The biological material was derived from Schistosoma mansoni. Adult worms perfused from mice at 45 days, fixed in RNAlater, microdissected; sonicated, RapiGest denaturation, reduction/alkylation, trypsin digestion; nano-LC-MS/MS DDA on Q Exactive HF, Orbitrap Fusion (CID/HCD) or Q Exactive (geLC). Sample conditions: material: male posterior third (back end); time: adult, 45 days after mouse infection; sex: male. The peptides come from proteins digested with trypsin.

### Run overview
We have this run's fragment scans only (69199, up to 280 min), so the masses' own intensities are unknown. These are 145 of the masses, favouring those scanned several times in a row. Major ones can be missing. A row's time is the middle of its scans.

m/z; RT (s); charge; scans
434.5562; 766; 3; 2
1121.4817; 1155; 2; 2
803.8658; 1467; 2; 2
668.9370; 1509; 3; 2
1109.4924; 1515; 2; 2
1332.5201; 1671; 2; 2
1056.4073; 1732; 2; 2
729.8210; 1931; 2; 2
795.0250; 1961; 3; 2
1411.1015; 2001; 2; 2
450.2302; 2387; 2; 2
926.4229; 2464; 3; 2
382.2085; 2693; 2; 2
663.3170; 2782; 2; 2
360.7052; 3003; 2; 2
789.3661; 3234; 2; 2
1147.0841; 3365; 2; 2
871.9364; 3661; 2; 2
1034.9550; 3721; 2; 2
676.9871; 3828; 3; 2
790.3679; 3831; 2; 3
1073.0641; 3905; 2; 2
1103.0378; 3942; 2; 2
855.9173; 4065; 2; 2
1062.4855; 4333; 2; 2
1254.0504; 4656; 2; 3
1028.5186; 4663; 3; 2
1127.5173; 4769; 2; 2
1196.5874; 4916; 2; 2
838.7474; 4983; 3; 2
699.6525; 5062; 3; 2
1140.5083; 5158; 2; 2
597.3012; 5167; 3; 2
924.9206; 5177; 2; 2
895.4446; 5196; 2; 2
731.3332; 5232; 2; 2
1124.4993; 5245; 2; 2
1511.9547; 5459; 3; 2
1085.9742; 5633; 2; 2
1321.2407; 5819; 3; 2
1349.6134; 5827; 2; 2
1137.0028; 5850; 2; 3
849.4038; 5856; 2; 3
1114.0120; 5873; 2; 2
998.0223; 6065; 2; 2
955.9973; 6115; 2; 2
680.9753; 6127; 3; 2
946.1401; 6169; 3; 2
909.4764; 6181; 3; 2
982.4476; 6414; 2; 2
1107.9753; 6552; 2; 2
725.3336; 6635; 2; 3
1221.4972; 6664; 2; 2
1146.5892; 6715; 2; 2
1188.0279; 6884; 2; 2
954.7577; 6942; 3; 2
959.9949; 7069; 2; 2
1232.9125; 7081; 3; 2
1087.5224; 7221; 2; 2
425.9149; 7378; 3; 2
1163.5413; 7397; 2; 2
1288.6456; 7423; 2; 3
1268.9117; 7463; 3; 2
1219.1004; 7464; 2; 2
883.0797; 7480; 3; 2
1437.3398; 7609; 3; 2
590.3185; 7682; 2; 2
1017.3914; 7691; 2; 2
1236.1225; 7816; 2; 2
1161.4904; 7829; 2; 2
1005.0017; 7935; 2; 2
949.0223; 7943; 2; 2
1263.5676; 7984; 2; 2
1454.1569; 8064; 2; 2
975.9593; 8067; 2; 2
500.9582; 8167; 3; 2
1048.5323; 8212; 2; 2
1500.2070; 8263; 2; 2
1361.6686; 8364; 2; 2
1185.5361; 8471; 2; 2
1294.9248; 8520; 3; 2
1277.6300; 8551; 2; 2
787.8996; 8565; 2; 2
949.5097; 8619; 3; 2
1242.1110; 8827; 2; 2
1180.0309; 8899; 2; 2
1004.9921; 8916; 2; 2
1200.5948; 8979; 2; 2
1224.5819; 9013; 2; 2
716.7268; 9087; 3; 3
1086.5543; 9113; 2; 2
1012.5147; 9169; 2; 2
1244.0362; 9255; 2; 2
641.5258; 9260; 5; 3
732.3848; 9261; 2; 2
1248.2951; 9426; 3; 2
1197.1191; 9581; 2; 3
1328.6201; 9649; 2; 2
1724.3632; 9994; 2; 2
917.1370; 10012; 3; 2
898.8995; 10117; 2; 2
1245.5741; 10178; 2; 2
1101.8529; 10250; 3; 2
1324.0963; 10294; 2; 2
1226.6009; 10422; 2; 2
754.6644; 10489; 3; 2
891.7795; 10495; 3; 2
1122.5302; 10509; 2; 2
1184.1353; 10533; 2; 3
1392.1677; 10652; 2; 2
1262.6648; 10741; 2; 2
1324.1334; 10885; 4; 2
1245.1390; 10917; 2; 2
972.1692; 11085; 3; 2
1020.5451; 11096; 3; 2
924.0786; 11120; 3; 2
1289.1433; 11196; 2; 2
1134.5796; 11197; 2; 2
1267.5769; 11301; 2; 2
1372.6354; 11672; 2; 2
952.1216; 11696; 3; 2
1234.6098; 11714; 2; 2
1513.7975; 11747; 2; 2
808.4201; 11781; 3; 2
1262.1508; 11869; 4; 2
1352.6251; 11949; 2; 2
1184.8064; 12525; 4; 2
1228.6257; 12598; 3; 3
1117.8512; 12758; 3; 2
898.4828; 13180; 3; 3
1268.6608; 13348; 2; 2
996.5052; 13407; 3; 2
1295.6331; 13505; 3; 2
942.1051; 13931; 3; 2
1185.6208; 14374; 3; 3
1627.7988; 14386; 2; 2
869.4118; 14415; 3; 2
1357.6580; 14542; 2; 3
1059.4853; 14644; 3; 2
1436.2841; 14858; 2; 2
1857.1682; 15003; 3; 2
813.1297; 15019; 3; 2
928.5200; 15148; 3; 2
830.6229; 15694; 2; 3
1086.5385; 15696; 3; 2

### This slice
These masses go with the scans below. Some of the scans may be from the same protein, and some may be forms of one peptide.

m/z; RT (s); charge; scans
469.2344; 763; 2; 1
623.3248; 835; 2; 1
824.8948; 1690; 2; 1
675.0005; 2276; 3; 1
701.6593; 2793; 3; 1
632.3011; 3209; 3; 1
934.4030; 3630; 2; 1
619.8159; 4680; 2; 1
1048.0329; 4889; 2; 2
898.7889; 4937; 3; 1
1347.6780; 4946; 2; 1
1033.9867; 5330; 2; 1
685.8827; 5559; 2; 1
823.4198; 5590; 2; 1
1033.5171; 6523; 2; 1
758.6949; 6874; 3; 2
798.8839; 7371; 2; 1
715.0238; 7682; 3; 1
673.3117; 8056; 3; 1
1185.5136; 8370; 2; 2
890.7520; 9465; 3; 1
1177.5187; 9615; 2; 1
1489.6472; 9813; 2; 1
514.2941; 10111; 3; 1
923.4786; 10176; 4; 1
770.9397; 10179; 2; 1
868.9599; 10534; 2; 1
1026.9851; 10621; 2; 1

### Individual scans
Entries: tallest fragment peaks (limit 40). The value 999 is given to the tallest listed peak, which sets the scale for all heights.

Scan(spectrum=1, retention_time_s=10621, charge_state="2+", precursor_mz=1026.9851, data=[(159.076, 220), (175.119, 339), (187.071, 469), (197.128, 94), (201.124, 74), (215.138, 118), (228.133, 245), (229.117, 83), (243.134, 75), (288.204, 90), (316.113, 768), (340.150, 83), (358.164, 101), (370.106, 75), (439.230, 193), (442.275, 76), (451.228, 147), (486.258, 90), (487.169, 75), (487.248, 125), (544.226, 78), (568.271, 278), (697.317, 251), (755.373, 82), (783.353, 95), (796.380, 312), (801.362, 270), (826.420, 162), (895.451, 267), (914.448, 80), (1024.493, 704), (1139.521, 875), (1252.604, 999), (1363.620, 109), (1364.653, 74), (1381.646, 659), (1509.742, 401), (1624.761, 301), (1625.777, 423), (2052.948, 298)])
Peptide: DAEIDKEIDEVVEEYTR (prob. 0.99)
Explained peaks:
159.076,a2
175.119,y1
187.071,b2
201.124,int. ID-CO
215.138,int. EI-CO
229.117,int. ID
243.134,int. EI
316.113,b3
340.150,int. EID-H2O
358.164,int. EID
439.230,y3
486.258,int. EIDK
544.226,b5
568.271,y4
697.317,y5
755.373,y12^2
783.353,b7-H2O
796.380,y6
801.362,b7
895.451,y7
914.448,b8
1024.493,y8
1139.521,y9
1252.604,y10
1381.646,y11
1509.742,y12
1624.761,y13
1625.777,y13+i
2052.948,prec

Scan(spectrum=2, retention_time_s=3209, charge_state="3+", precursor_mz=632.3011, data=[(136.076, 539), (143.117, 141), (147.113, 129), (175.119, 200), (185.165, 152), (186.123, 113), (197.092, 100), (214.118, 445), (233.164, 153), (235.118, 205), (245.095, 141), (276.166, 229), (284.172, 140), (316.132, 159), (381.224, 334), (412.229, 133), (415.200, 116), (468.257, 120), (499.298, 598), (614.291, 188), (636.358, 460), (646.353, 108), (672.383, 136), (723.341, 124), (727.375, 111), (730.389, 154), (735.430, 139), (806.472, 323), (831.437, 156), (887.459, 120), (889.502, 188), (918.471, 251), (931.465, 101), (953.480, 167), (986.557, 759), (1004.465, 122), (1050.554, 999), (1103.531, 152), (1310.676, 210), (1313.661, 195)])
Peptide: VNVYNSDNASTVYSPHK (prob. 0.99)
Explained peaks:
136.076,Y immonium
147.113,y1
186.123,a2
197.092,b2-NH3
214.118,b2
284.172,y2
381.224,y3
468.257,y4
614.291,y5-NH3
730.389,y6
831.437,y7
918.471,y8
Likely interfering peptide: VIPM[Oxidation]AVHPGAVR, 2+, precursor 631.86. Ions: y1 175.119, y5 499.298, y6 636.358, y7 735.430, y10 1050.554

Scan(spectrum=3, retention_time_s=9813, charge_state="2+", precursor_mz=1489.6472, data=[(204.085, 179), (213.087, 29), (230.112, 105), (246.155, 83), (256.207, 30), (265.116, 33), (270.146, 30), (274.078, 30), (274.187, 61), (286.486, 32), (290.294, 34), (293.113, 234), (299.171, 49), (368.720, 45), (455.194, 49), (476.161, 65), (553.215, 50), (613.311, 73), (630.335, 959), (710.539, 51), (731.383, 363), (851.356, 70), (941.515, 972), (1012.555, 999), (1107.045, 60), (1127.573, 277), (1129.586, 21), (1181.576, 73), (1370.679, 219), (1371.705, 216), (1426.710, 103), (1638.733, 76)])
Peptide: YETQSEYGGTDN[Deamidated]NFGWDAPITPTWAR with an M+1 precursor (prob. 0.45); alternatively YETQSEYGGTDNN[Deamidated]FGWDAPITPTWAR with an M+1 precursor (prob. 0.25); alternatively YETQSEYGGTDNNFGWDAPITPTWAR with an M+2 precursor (prob. 0.10); alternatively YETQ[Deamidated]SEYGGTDNNFGWDAPITPTWAR with an M+1 precursor (prob. 0.10)
Explained peaks, assuming the first:
230.112,int. TQ
246.155,y2
265.116,a2
293.113,b2
613.311,y5-NH3
630.335,y5
731.383,y6
941.515,y8
1012.555,y9
1127.573,y10
1370.679,y12

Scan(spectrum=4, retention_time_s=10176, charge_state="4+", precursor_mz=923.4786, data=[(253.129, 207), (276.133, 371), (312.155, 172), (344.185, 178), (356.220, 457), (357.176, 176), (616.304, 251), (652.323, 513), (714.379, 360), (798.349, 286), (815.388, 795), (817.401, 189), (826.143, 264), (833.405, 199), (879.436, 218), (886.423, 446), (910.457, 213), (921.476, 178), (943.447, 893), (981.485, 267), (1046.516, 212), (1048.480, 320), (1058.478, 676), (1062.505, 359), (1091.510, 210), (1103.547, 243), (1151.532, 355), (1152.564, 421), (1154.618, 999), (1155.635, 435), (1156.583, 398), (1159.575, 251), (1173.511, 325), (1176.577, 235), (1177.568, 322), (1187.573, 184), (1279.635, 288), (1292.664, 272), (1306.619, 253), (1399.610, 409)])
Peptide: unidentified

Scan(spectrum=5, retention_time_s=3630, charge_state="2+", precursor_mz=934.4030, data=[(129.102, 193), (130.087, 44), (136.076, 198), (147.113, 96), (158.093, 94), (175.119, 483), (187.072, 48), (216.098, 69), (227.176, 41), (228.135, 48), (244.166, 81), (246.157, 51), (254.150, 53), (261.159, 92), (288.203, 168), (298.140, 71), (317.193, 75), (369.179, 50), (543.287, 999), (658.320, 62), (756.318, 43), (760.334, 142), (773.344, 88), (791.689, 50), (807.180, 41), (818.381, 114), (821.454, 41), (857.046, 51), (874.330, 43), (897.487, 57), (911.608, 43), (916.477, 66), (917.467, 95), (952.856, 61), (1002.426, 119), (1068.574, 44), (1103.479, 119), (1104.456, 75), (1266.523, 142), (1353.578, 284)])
Peptide: EGLSQSYTNDDDPEAAR (prob. 0.99)
Explained peaks:
136.076,Y immonium
158.093,y1-NH3
175.119,y1
187.072,b2
216.098,int. SQ
246.157,y2
298.140,int. PEA
317.193,y3
369.179,b4-H2O
543.287,y5
658.320,y6
756.318,y7-NH3
773.344,y7
1002.426,y9
1103.479,y10
1266.523,y11
1353.578,y12

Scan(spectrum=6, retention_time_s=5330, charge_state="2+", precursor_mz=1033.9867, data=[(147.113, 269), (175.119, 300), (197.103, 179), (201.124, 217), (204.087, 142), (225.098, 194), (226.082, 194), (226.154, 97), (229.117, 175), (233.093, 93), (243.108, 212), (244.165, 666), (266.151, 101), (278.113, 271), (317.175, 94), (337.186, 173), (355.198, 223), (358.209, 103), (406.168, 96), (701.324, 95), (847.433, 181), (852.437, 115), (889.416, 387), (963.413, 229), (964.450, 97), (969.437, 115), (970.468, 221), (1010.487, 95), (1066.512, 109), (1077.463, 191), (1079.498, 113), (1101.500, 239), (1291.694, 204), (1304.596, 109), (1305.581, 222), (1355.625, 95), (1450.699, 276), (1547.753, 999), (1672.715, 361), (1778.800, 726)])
Peptide: YNQNPPAASNYFNN[Deamidated]VQPK (prob. 0.40); alternatively YNQNPPAASNYFN[Deamidated]NVQPK (prob. 0.35); alternatively YNQNPPAASNYFNNVQ[Deamidated]PK (prob. 0.10)
Explained peaks, assuming the first:
147.113,y1
226.154,y2-H2O
244.165,y2
266.151,int. PPA
278.113,b2
337.186,int. PPAA
355.198,y3-NH3
406.168,b3
847.433,y7
1010.487,y8
1450.699,y13
1547.753,y14

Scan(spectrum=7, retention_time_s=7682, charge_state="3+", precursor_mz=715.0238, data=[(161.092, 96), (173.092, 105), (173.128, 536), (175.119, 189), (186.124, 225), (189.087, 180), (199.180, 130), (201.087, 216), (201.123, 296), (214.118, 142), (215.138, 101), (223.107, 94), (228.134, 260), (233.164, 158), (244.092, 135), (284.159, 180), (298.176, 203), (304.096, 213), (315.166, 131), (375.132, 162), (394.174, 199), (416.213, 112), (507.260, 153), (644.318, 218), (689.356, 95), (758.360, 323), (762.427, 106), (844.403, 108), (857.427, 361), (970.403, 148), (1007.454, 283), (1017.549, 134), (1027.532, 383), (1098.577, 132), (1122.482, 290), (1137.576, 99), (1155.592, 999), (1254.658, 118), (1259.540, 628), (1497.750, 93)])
Peptide: TSINVMGDAVGAGIVNHLC[Carbamidomethyl]SK (prob. 0.99)
Explained peaks:
161.092,a2
173.128,int. SI-CO
186.124,int. NV-CO
189.087,b2
201.123,int. SI
214.118,int. NV
228.134,int. IN
244.092,int. GDA
284.159,b3-H2O
304.096,int. MGD
315.166,int. SIN
375.132,int. MGDA
394.174,y3
416.213,b4
507.260,y4
644.318,y5
758.360,y6
857.427,y7
1027.532,y9
1098.577,y10
1137.576,y11-H2O
1155.592,y11
1254.658,y12
1497.750,y15

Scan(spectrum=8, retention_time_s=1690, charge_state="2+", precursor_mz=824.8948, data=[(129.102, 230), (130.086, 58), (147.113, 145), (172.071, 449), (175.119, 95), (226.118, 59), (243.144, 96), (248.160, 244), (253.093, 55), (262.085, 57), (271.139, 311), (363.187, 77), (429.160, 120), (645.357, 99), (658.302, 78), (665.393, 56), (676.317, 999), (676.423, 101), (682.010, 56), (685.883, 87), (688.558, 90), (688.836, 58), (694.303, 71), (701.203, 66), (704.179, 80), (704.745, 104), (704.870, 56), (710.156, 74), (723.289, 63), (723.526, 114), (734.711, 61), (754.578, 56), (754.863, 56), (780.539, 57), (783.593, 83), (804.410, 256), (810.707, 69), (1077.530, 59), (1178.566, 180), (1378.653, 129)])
Peptide: GNVAETC[Carbamidomethyl]IKPSEDTK (prob. 0.99)
Explained peaks:
129.102,y1-H2O
130.086,y1-NH3
147.113,y1
172.071,b2
243.144,a3
248.160,y2
262.085,int. TC[Carbamidomethyl]
271.139,b3
363.187,y3
429.160,int. PSED
658.302,y6-H2O
676.317,y6
804.410,y7
1077.530,y9
1178.566,y10
1378.653,y12

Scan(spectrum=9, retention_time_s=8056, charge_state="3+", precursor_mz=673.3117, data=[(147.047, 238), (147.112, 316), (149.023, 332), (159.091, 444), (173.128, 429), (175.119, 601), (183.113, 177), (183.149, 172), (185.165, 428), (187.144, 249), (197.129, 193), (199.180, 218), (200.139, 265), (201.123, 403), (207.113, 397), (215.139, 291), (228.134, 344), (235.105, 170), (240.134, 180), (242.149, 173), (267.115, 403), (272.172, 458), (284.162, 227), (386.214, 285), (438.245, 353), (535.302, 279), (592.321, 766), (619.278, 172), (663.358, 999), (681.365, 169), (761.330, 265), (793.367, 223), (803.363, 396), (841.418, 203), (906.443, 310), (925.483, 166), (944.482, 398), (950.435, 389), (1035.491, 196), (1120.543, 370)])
Peptide: SFQQQFTQYVAGPPS[Phospho]PR (prob. 0.98)
Explained peaks:
175.119,y1
207.113,a2
228.134,int. VAG
235.105,b2
272.172,y2
438.245,y4-H3PO4
535.302,y5-H3PO4
592.321,y6-H3PO4
619.278,b5
663.358,y7-H3PO4
761.330,y7
925.483,y9-H3PO4

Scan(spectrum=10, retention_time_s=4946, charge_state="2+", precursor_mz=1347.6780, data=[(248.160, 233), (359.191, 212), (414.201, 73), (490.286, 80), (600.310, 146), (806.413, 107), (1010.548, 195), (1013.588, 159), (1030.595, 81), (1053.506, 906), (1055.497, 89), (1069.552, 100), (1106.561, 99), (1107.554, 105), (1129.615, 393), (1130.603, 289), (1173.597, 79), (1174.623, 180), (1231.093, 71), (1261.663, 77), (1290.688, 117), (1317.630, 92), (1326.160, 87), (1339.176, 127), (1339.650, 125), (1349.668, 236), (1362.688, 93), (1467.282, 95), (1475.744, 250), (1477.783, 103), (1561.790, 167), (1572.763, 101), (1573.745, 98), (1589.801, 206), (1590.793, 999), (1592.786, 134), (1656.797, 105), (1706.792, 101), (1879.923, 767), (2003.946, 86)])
Peptide: EQSVRPVTIYSTNNPTTNTTIETK (prob. 0.90)
Explained peaks:
248.160,y2
359.191,y3-H2O
490.286,y4
600.310,b5
806.413,y7
1010.548,b9
1339.176,prec-NH3^2
1475.744,b13
1561.790,a14
1572.763,b14-NH3
1589.801,b14

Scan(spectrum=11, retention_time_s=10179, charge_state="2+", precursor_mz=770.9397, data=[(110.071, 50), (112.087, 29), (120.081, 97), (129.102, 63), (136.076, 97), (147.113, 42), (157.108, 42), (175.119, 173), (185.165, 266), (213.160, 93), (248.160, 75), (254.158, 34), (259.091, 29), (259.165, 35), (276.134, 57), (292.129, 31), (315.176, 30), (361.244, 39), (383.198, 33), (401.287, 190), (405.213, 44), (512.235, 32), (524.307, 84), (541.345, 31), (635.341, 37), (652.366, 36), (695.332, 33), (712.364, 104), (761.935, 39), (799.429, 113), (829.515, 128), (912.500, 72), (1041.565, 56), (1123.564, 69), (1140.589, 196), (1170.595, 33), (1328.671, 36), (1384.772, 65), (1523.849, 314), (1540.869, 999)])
Peptide: RPETLDSLLDLLR (prob. 0.99)
Explained peaks:
112.087,R-NH3 immonium
157.108,y1-H2O
175.119,y1
254.158,b2
383.198,b3
401.287,y3
695.332,b6-NH3
712.364,b6
761.935,prec-H2O^2
829.515,y7
1123.564,b10-NH3
1140.589,b10
1384.772,y12
1540.869,prec
Likely interfering peptide: VLGTEELFQYLTK, 2+, precursor 770.91. Ions: y1 147.113, b2 213.160, y2 248.160, y3 361.244, y4 524.307, y5 652.366, y8 1041.565, y11 1328.671

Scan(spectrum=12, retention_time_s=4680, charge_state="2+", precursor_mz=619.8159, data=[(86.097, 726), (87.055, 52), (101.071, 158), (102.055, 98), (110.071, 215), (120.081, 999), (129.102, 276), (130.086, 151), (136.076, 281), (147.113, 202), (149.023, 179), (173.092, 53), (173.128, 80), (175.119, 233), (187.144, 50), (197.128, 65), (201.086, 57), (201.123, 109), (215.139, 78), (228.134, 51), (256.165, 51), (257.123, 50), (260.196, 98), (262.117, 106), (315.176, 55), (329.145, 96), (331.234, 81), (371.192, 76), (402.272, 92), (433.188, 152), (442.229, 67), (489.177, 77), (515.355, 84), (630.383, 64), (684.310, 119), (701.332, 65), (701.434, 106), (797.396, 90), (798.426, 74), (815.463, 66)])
Peptide: AEQIITFTC[Carbamidomethyl]R (prob. 0.99)
Explained peaks:
86.097,L/I immonium
101.071,Q immonium
102.055,E immonium
120.081,F immonium
173.092,a2
175.119,y1
187.144,int. IT-CO
197.128,int. IT-H2O
201.086,b2
215.139,int. IT
329.145,b3
371.192,int. EQI
442.229,b4
684.310,y5
797.396,y6

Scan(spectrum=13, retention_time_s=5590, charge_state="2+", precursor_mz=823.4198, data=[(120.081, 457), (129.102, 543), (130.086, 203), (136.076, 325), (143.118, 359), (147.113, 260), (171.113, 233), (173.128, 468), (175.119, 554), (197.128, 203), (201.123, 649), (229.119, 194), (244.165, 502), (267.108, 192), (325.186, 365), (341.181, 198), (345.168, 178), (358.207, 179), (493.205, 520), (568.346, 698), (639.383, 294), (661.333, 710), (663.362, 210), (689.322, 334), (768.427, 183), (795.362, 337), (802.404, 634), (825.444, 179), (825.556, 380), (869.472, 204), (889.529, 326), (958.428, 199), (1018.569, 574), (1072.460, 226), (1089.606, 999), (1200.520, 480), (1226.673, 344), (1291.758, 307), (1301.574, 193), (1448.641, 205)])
Peptide: SSGSTHAELINNLFR (prob. 0.90)
Explained peaks:
120.081,F immonium
175.119,y1
663.362,y5
889.529,y7
1018.569,y8
1089.606,y9
1226.673,y10

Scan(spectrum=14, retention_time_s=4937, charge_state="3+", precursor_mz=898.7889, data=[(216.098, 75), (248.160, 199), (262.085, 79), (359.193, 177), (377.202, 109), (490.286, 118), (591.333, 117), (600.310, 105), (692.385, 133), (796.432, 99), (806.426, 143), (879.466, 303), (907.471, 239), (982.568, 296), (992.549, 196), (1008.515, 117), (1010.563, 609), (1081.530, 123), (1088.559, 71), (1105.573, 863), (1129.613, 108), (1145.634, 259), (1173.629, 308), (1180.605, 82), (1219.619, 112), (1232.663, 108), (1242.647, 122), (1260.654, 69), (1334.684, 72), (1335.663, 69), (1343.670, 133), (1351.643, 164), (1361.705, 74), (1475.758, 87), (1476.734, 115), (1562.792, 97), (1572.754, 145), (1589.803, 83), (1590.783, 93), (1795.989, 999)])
Same neutral mass as scan 10, in a different charge state and at about the same time. The peaks in common include scan 10's b5, b9, b13, b14, y2, y4 and y7.
Peptide: EQSVRPVTIYSTNNPTTNTTIETK (prob. 0.99)
Explained peaks:
216.098,int. QS
248.160,y2
359.193,y3-H2O
377.202,y3
490.286,y4
591.333,y5
600.310,b5
692.385,y6
796.432,b7
806.426,y7
879.466,b8-H2O
907.471,y8
982.568,a9
992.549,b9-H2O
1008.515,y9
1010.563,b9
1088.559,y10-NH3
1105.573,y10
1145.634,a10
1173.629,b10
1219.619,y11
1232.663,a11
1242.647,b11-H2O
1260.654,b11
1361.705,b12
1475.758,b13
1572.754,b14-NH3
1589.803,b14

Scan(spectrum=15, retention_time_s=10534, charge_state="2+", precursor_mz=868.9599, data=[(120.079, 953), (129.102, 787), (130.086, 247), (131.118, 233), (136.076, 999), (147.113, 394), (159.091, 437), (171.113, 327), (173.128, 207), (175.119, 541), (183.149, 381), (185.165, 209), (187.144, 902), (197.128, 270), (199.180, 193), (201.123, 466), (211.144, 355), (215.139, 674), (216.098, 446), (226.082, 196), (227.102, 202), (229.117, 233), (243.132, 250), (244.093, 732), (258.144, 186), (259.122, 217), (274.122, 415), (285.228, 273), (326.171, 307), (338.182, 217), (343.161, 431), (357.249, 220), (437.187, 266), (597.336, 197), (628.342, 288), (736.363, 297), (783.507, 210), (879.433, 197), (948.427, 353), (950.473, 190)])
Peptide: no reliable match

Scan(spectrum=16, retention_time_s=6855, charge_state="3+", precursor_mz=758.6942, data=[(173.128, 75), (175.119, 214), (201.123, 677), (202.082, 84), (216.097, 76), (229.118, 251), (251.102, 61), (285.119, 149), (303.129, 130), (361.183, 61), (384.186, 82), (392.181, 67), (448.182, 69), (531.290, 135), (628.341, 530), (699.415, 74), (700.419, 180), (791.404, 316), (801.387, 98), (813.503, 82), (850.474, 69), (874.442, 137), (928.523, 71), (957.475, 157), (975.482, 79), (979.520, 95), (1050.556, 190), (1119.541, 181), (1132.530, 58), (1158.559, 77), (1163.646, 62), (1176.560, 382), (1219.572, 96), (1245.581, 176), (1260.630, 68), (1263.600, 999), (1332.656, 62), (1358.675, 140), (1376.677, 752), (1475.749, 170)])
Peptide: no peptide assigned

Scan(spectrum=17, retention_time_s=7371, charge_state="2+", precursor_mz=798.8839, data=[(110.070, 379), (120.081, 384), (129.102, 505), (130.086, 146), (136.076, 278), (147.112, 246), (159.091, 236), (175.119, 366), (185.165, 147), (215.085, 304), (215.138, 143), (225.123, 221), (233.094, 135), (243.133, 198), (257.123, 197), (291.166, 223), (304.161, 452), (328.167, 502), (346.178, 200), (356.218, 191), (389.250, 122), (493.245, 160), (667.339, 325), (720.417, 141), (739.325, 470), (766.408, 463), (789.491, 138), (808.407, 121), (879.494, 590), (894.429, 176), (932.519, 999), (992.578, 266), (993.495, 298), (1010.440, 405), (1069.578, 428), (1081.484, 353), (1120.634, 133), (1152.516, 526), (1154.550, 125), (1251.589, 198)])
Peptide: unassigned

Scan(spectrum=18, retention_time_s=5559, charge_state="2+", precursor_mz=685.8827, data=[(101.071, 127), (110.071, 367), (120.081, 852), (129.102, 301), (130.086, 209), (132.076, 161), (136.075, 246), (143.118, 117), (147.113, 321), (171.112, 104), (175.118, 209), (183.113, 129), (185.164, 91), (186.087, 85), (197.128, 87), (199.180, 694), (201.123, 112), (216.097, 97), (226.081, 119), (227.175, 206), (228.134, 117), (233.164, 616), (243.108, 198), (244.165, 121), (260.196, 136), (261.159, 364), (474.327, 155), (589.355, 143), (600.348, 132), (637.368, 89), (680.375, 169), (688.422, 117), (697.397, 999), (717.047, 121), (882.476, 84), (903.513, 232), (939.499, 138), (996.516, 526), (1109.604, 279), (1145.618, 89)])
Peptide: LFLGGGQPPSIQR with an M+1 precursor (prob. 0.99)
Explained peaks:
101.071,Q immonium
120.081,F immonium
143.118,int. LG-CO
171.112,int. LG
175.118,y1
183.113,int. SI-H2O
186.087,int. GQ
201.123,int. SI
228.134,int. LGG
233.164,a2
243.108,int. GGQ
261.159,b2
600.348,y5
680.375,y6-NH3
697.397,y6
882.476,y8
939.499,y9
996.516,y10
1109.604,y11

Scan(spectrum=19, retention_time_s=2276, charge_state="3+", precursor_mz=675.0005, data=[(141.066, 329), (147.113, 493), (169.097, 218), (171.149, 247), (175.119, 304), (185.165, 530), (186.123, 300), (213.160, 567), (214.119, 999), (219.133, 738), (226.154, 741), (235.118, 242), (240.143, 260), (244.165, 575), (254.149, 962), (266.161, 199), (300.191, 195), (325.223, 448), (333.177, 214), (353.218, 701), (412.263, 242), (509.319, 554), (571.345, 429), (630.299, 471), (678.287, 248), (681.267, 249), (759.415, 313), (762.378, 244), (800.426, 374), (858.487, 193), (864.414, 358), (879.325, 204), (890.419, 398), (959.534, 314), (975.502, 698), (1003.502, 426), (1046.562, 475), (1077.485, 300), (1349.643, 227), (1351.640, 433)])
Relative to scan 2, the neutral mass is about 128.10 Da heavier. Recurring here: scan 2's b2 and y1. Moved by the same mass: scan 2's y2 to 412.263 (y3 here), y3 to 509.319 (y4 here), y6 to 858.487 (y7 here), y7 to 959.534 (y8 here), y8 to 1046.562 (y9 here).
Peptide: VNVYNSDNASTVYSPHKK (prob. 0.90)
Explained peaks:
147.113,y1
186.123,a2
214.119,b2
412.263,y3
509.319,y4
759.415,y6
858.487,y7
959.534,y8
1046.562,y9

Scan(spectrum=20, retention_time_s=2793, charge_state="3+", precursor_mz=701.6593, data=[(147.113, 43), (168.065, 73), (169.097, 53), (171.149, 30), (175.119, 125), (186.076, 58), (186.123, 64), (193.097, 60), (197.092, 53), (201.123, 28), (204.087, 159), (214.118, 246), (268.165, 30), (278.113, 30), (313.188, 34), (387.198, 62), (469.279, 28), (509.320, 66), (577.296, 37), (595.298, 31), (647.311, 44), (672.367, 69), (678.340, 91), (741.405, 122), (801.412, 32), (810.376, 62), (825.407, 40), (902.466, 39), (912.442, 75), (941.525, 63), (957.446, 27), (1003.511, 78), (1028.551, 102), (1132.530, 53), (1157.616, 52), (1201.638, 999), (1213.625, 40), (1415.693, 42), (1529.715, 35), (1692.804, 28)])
Compared with scan 19, the neutral mass is about 79.98 Da heavier. The peaks in common include scan 19's b2, y1 and y4.
Peptide: VNVYNSDNASTVYS[Phospho]PHKK (prob. 0.98)
Explained peaks:
147.113,y1
186.123,a2
197.092,b2-NH3
214.118,b2
313.188,b3
509.320,y4
647.311,y11-H2O^2
741.405,y6-H3PO4
941.525,y8-H3PO4
1028.551,y9-H3PO4
1213.625,y11-H3PO4
1415.693,y13-H3PO4
1529.715,y14-H3PO4
1692.804,y15-H3PO4

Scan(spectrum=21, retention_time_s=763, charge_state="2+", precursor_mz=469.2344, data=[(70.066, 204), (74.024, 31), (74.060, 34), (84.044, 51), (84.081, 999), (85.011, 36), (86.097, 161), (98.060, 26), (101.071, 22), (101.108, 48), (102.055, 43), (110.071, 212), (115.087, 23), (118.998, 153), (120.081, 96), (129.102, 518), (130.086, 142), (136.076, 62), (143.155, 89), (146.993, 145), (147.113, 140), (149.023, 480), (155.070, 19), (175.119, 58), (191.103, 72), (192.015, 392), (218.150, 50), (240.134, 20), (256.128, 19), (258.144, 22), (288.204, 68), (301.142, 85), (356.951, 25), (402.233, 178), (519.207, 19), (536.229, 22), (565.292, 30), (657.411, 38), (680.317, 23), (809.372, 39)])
Peptide: KEDYPSAK (prob. 0.99)
Explained peaks:
70.066,P immonium
84.044,E-H2O immonium
84.081,K-NH3 immonium
101.108,a1
102.055,E immonium
129.102,y1-H2O
130.086,y1-NH3
136.076,Y immonium
147.113,y1
218.150,y2
240.134,b2-H2O
256.128,int. PSA
258.144,b2
402.233,y4
519.207,b4-NH3
536.229,b4
565.292,y5
680.317,y6
809.372,y7

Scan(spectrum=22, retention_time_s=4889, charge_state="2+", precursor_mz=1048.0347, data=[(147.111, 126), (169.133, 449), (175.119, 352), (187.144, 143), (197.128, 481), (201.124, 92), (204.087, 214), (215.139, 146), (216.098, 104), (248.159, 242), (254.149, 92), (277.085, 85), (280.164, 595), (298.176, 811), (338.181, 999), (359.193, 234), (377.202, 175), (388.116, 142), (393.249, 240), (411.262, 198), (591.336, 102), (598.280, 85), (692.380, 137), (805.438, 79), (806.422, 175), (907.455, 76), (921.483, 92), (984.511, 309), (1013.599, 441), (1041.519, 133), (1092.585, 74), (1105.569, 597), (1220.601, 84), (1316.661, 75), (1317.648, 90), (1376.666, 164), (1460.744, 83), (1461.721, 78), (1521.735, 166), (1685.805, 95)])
Against scan 10, this peptide measures about 599.29 Da lighter. The peaks in common include scan 10's y2 and y7. Shifted by that mass: scan 10's b9 to 411.262 (b4 here).
Peptide: PVTIYSTNNPTTNTTIETK (prob. 0.99)
Explained peaks:
147.111,y1
169.133,a2
187.144,int. TI-CO
197.128,b2
201.124,int. VT
215.139,int. TI
216.098,int. TN
248.159,y2
280.164,b3-H2O
298.176,b3
359.193,y3-H2O
377.202,y3
393.249,b4-H2O
411.262,b4
591.336,y5
692.380,y6
806.422,y7
1105.569,y10
1521.735,y14

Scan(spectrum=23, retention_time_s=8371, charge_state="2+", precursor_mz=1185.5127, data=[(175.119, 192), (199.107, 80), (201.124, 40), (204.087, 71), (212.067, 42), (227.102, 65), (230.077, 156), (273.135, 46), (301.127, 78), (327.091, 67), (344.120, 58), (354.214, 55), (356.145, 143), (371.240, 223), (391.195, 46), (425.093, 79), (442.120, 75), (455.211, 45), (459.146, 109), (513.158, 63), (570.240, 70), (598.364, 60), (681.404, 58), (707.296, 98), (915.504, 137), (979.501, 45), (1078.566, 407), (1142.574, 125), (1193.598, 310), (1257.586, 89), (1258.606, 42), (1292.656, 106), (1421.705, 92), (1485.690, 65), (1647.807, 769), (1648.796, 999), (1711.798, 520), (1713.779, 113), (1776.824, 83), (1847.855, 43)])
Peptide: DNNDAEPEEVDYSFM[Oxidation]NLPVR (prob. 0.99)
Explained peaks:
175.119,y1
212.067,b2-H2O
230.077,b2
327.091,b3-NH3
344.120,b3
354.214,y3-NH3
356.145,int. EPE
371.240,y3
442.120,b4-NH3
455.211,int. PEEV
459.146,b4
513.158,b5-NH3
570.240,int. PEEVD
598.364,y5
681.404,y6-CH4SO
915.504,y8-CH4SO
979.501,y8
1078.566,y9-CH4SO
1142.574,y9
1193.598,y10-CH4SO
1257.586,y10
1292.656,y11-CH4SO
1421.705,y12-CH4SO
1485.690,y12
1647.807,y14-CH4SO
1711.798,y14

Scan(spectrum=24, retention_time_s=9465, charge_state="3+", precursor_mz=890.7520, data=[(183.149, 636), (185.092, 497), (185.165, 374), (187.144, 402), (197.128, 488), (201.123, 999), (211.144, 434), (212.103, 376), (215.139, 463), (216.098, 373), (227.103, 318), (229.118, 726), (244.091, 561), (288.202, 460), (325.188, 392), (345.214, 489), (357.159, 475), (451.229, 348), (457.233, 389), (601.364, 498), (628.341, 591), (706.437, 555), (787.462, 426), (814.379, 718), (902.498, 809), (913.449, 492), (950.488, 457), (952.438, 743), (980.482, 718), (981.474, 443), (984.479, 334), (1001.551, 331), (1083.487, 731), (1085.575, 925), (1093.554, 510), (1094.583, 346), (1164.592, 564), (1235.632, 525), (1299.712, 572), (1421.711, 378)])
Peptide: unknown

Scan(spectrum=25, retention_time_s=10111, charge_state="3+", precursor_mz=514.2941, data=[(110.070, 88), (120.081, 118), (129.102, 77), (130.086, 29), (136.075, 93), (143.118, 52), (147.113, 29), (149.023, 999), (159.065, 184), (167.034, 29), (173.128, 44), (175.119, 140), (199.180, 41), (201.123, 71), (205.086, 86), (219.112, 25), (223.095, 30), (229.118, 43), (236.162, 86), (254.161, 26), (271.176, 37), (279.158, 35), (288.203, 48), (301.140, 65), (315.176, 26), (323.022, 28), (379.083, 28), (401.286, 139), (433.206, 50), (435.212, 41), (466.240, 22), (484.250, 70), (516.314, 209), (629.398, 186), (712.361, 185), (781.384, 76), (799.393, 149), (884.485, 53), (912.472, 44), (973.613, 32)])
Same neutral mass as scan 11, at another charge. Shared peaks include that scan's b2, b6, y1 and y3.
Peptide: RPETLDSLLDLLR (prob. 0.99)
Explained peaks:
175.119,y1
254.161,b2
271.176,y2-NH3
288.203,y2
401.286,y3
466.240,b4-H2O
484.250,b4
516.314,y4
629.398,y5
712.361,b6
781.384,b7-H2O
799.393,b7
884.485,a8
912.472,b8

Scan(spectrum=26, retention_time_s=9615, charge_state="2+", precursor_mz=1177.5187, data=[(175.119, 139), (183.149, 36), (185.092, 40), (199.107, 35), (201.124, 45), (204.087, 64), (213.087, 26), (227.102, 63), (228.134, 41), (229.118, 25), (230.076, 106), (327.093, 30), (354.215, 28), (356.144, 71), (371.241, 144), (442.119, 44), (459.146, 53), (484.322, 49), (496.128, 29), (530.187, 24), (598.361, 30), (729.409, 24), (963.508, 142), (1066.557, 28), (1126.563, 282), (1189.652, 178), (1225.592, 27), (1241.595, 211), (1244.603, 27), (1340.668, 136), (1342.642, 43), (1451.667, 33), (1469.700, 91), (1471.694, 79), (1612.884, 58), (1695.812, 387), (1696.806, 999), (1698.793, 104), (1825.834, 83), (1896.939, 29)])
Against scan 23, this peptide measures about 15.99 Da lighter. Recurring here: scan 23's b2, b4, y1, y3 and y5. Moved by the same mass: scan 23's y8 to 963.508, y9 to 1126.563, y10 to 1241.595, y12 to 1469.700, y14 to 1695.812.
Peptide: DNNDAEPEEVDYSFMNLPVR (prob. 0.99)
Explained peaks:
175.119,y1
199.107,int. EP-CO
201.124,int. EV-CO
227.102,int. EP
228.134,int. NL
229.118,int. EV
230.076,b2
327.093,b3-NH3
354.215,y3-NH3
356.144,int. EPE
371.241,y3
442.119,b4-NH3
459.146,b4
484.322,y4
530.187,b5
598.361,y5
729.409,y6
963.508,y8
1126.563,y9
1241.595,y10
1340.668,y11
1469.700,y12
1695.812,y14

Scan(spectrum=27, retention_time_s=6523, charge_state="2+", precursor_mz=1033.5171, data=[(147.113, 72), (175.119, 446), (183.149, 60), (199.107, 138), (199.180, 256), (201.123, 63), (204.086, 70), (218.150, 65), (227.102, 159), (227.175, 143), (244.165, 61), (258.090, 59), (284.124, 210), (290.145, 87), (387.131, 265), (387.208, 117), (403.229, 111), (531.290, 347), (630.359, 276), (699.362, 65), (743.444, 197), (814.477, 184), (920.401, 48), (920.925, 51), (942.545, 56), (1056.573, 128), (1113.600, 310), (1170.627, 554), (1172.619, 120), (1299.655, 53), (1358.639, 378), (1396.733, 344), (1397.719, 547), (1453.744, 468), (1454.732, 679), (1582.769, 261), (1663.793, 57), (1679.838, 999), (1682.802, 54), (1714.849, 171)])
Peptide: LIC[Carbamidomethyl]PEGPEGGNQALVQIDR (prob. 0.99)
Explained peaks:
175.119,y1
199.107,int. PE-CO
199.180,a2
227.102,int. PE
227.175,b2
258.090,int. C[Carbamidomethyl]P
284.124,int. PEG
290.145,y2
387.131,int. C[Carbamidomethyl]PE
387.208,b3
403.229,y3
531.290,y4
630.359,y5
743.444,y6
814.477,y7
942.545,y8
1056.573,y9
1113.600,y10
1170.627,y11
1299.655,y12
1396.733,y13
1453.744,y14
1582.769,y15
1663.793,b16
1679.838,y16

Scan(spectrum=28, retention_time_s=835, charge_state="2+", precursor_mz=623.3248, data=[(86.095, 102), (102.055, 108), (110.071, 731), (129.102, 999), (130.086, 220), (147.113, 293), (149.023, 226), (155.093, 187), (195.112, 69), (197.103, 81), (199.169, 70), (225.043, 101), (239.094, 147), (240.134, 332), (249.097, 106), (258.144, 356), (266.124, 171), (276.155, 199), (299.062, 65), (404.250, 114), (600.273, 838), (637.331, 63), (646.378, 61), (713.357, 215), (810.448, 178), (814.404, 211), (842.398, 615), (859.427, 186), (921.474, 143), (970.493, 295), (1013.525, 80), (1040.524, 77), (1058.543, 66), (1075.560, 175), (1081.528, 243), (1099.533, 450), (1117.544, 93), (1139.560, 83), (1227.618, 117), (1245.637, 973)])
Peptide: GRAEADIEKEK (prob. 0.99)
Explained peaks:
86.095,L/I immonium
102.055,E immonium
129.102,y1-H2O
130.086,y1-NH3
147.113,y1
197.103,b2-NH3
258.144,y2-H2O
276.155,y2
404.250,y3
600.273,b6
646.378,y5
713.357,b7
814.404,a8
842.398,b8
970.493,b9
1081.528,b10-H2O
1099.533,b10
1245.637,prec

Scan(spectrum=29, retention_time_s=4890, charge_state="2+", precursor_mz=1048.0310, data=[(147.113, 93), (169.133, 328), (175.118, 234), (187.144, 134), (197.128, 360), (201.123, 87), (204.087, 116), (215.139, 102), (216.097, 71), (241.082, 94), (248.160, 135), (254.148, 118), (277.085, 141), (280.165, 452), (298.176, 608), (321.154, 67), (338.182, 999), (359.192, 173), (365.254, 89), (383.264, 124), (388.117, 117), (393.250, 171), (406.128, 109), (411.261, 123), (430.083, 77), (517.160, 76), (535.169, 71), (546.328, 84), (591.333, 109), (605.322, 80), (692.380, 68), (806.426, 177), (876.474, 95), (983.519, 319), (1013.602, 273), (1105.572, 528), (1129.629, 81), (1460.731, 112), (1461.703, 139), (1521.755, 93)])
Same precursor as scan 22 and at about the same time. The peaks in common include scan 22's b3, b4, y1, y2, y5, y6, y7 and y10.
Peptide: PVTIYSTNNPTTNTTIETK (prob. 0.99)
Explained peaks:
147.113,y1
169.133,a2
187.144,int. TI-CO
197.128,b2
201.123,int. VT
215.139,int. TI
216.097,int. TN
248.160,y2
280.165,b3-H2O
298.176,b3
359.192,y3-H2O
383.264,a4
393.250,b4-H2O
411.261,b4
591.333,y5
692.380,y6
806.426,y7
1105.572,y10

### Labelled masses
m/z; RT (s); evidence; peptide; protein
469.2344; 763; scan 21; KEDYPSAK; Stress-induced-phosphoprotein 1 (G4VPU9)
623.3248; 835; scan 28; GRAEADIEKEK; Stress-induced-phosphoprotein 1 (G4VPU9)
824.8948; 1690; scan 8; GNVAETC[Carbamidomethyl]IKPSEDTK; Fibrillar collagen NC1 domain-containing protein (A0A3Q0KUI3)
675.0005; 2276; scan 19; VNVYNSDNASTVYSPHKK; PDZ domain-containing protein (A0A3Q0KR42)
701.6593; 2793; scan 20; VNVYNSDNASTVYS[Phospho]PHKK; PDZ domain-containing protein (A0A3Q0KR42)
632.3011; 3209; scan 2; VNVYNSDNASTVYSPHK; PDZ domain-containing protein (A0A3Q0KR42)
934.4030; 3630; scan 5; EGLSQSYTNDDDPEAAR; Stress-induced-phosphoprotein 1 (G4VPU9)
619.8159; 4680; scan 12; AEQIITFTC[Carbamidomethyl]R; Fibrillar collagen NC1 domain-containing protein (A0A3Q0KUI3)
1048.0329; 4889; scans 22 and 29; PVTIYSTNNPTTNTTIETK; PDZ domain-containing protein (A0A3Q0KR42)
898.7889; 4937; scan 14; EQSVRPVTIYSTNNPTTNTTIETK; PDZ domain-containing protein (A0A3Q0KR42)
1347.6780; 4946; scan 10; EQSVRPVTIYSTNNPTTNTTIETK; PDZ domain-containing protein (A0A3Q0KR42)
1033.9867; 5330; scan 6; YNQNPPAASNYFNN[Deamidated]VQPK (site uncertain); PDZ domain-containing protein (A0A3Q0KR42)
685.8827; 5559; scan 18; LFLGGGQPPSIQR with an M+1 precursor; PDZ domain-containing protein (A0A3Q0KR42)
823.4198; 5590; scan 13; SSGSTHAELINNLFR; Protein-L-isoaspartate O-methyltransferase (A0A3Q0KGC9)
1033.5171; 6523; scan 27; LIC[Carbamidomethyl]PEGPEGGNQALVQIDR; Protein-L-isoaspartate O-methyltransferase (A0A3Q0KGC9)
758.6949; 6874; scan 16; unassigned; -
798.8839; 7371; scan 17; unassigned; -
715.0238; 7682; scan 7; TSINVMGDAVGAGIVNHLC[Carbamidomethyl]SK; Amino acid transporter (A0A3Q0KCR1)
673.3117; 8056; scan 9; SFQQQFTQYVAGPPS[Phospho]PR; PDZ domain-containing protein (A0A3Q0KR42)
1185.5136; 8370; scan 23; DNNDAEPEEVDYSFM[Oxidation]NLPVR; PDZ domain-containing protein (A0A3Q0KR42)
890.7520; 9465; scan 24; unassigned; -
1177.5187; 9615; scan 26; DNNDAEPEEVDYSFMNLPVR; PDZ domain-containing protein (A0A3Q0KR42)
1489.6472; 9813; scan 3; YETQSEYGGTDN[Deamidated]NFGWDAPITPTWAR with an M+1 precursor (uncertain); PDZ domain-containing protein (A0A3Q0KR42)
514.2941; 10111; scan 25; RPETLDSLLDLLR; Amino acid transporter (A0A3Q0KCR1)
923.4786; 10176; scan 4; unassigned; -
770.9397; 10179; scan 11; RPETLDSLLDLLR; Amino acid transporter (A0A3Q0KCR1)
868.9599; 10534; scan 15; unassigned; -
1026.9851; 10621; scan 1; DAEIDKEIDEVVEEYTR; Amino acid transporter (A0A3Q0KCR1)

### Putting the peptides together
- Scans 1, 7, 11 and 25: 3 peptides of Amino acid transporter (A0A3Q0KCR1). These scans cover residues 176-188, 488-508 and 514-530 of its 590 residues.
- Scans 2, 3, 6, 9, 10, 14, 18, 19, 20, 22, 23, 26 and 29: 9 peptides of PDZ domain-containing protein (A0A3Q0KR42). These scans cover residues 144-163, 168-180, 202-227, 256-290, 372-389 and 426-449 of its 497 residues.
- Scans 5, 21 and 28: 3 peptides of Stress-induced-phosphoprotein 1 (G4VPU9). These scans cover residues 2-12, 94-101 and 247-263 of its 319 residues.
- Scans 8 and 12: 2 peptides of Fibrillar collagen NC1 domain-containing protein (A0A3Q0KUI3). These scans cover residues 1491-1505 and 1564-1573 of its 1674 residues.
- Scans 13 and 27: 2 peptides of Protein-L-isoaspartate O-methyltransferase (A0A3Q0KGC9). These scans cover residues 5-19 and 187-205 of its 275 residues.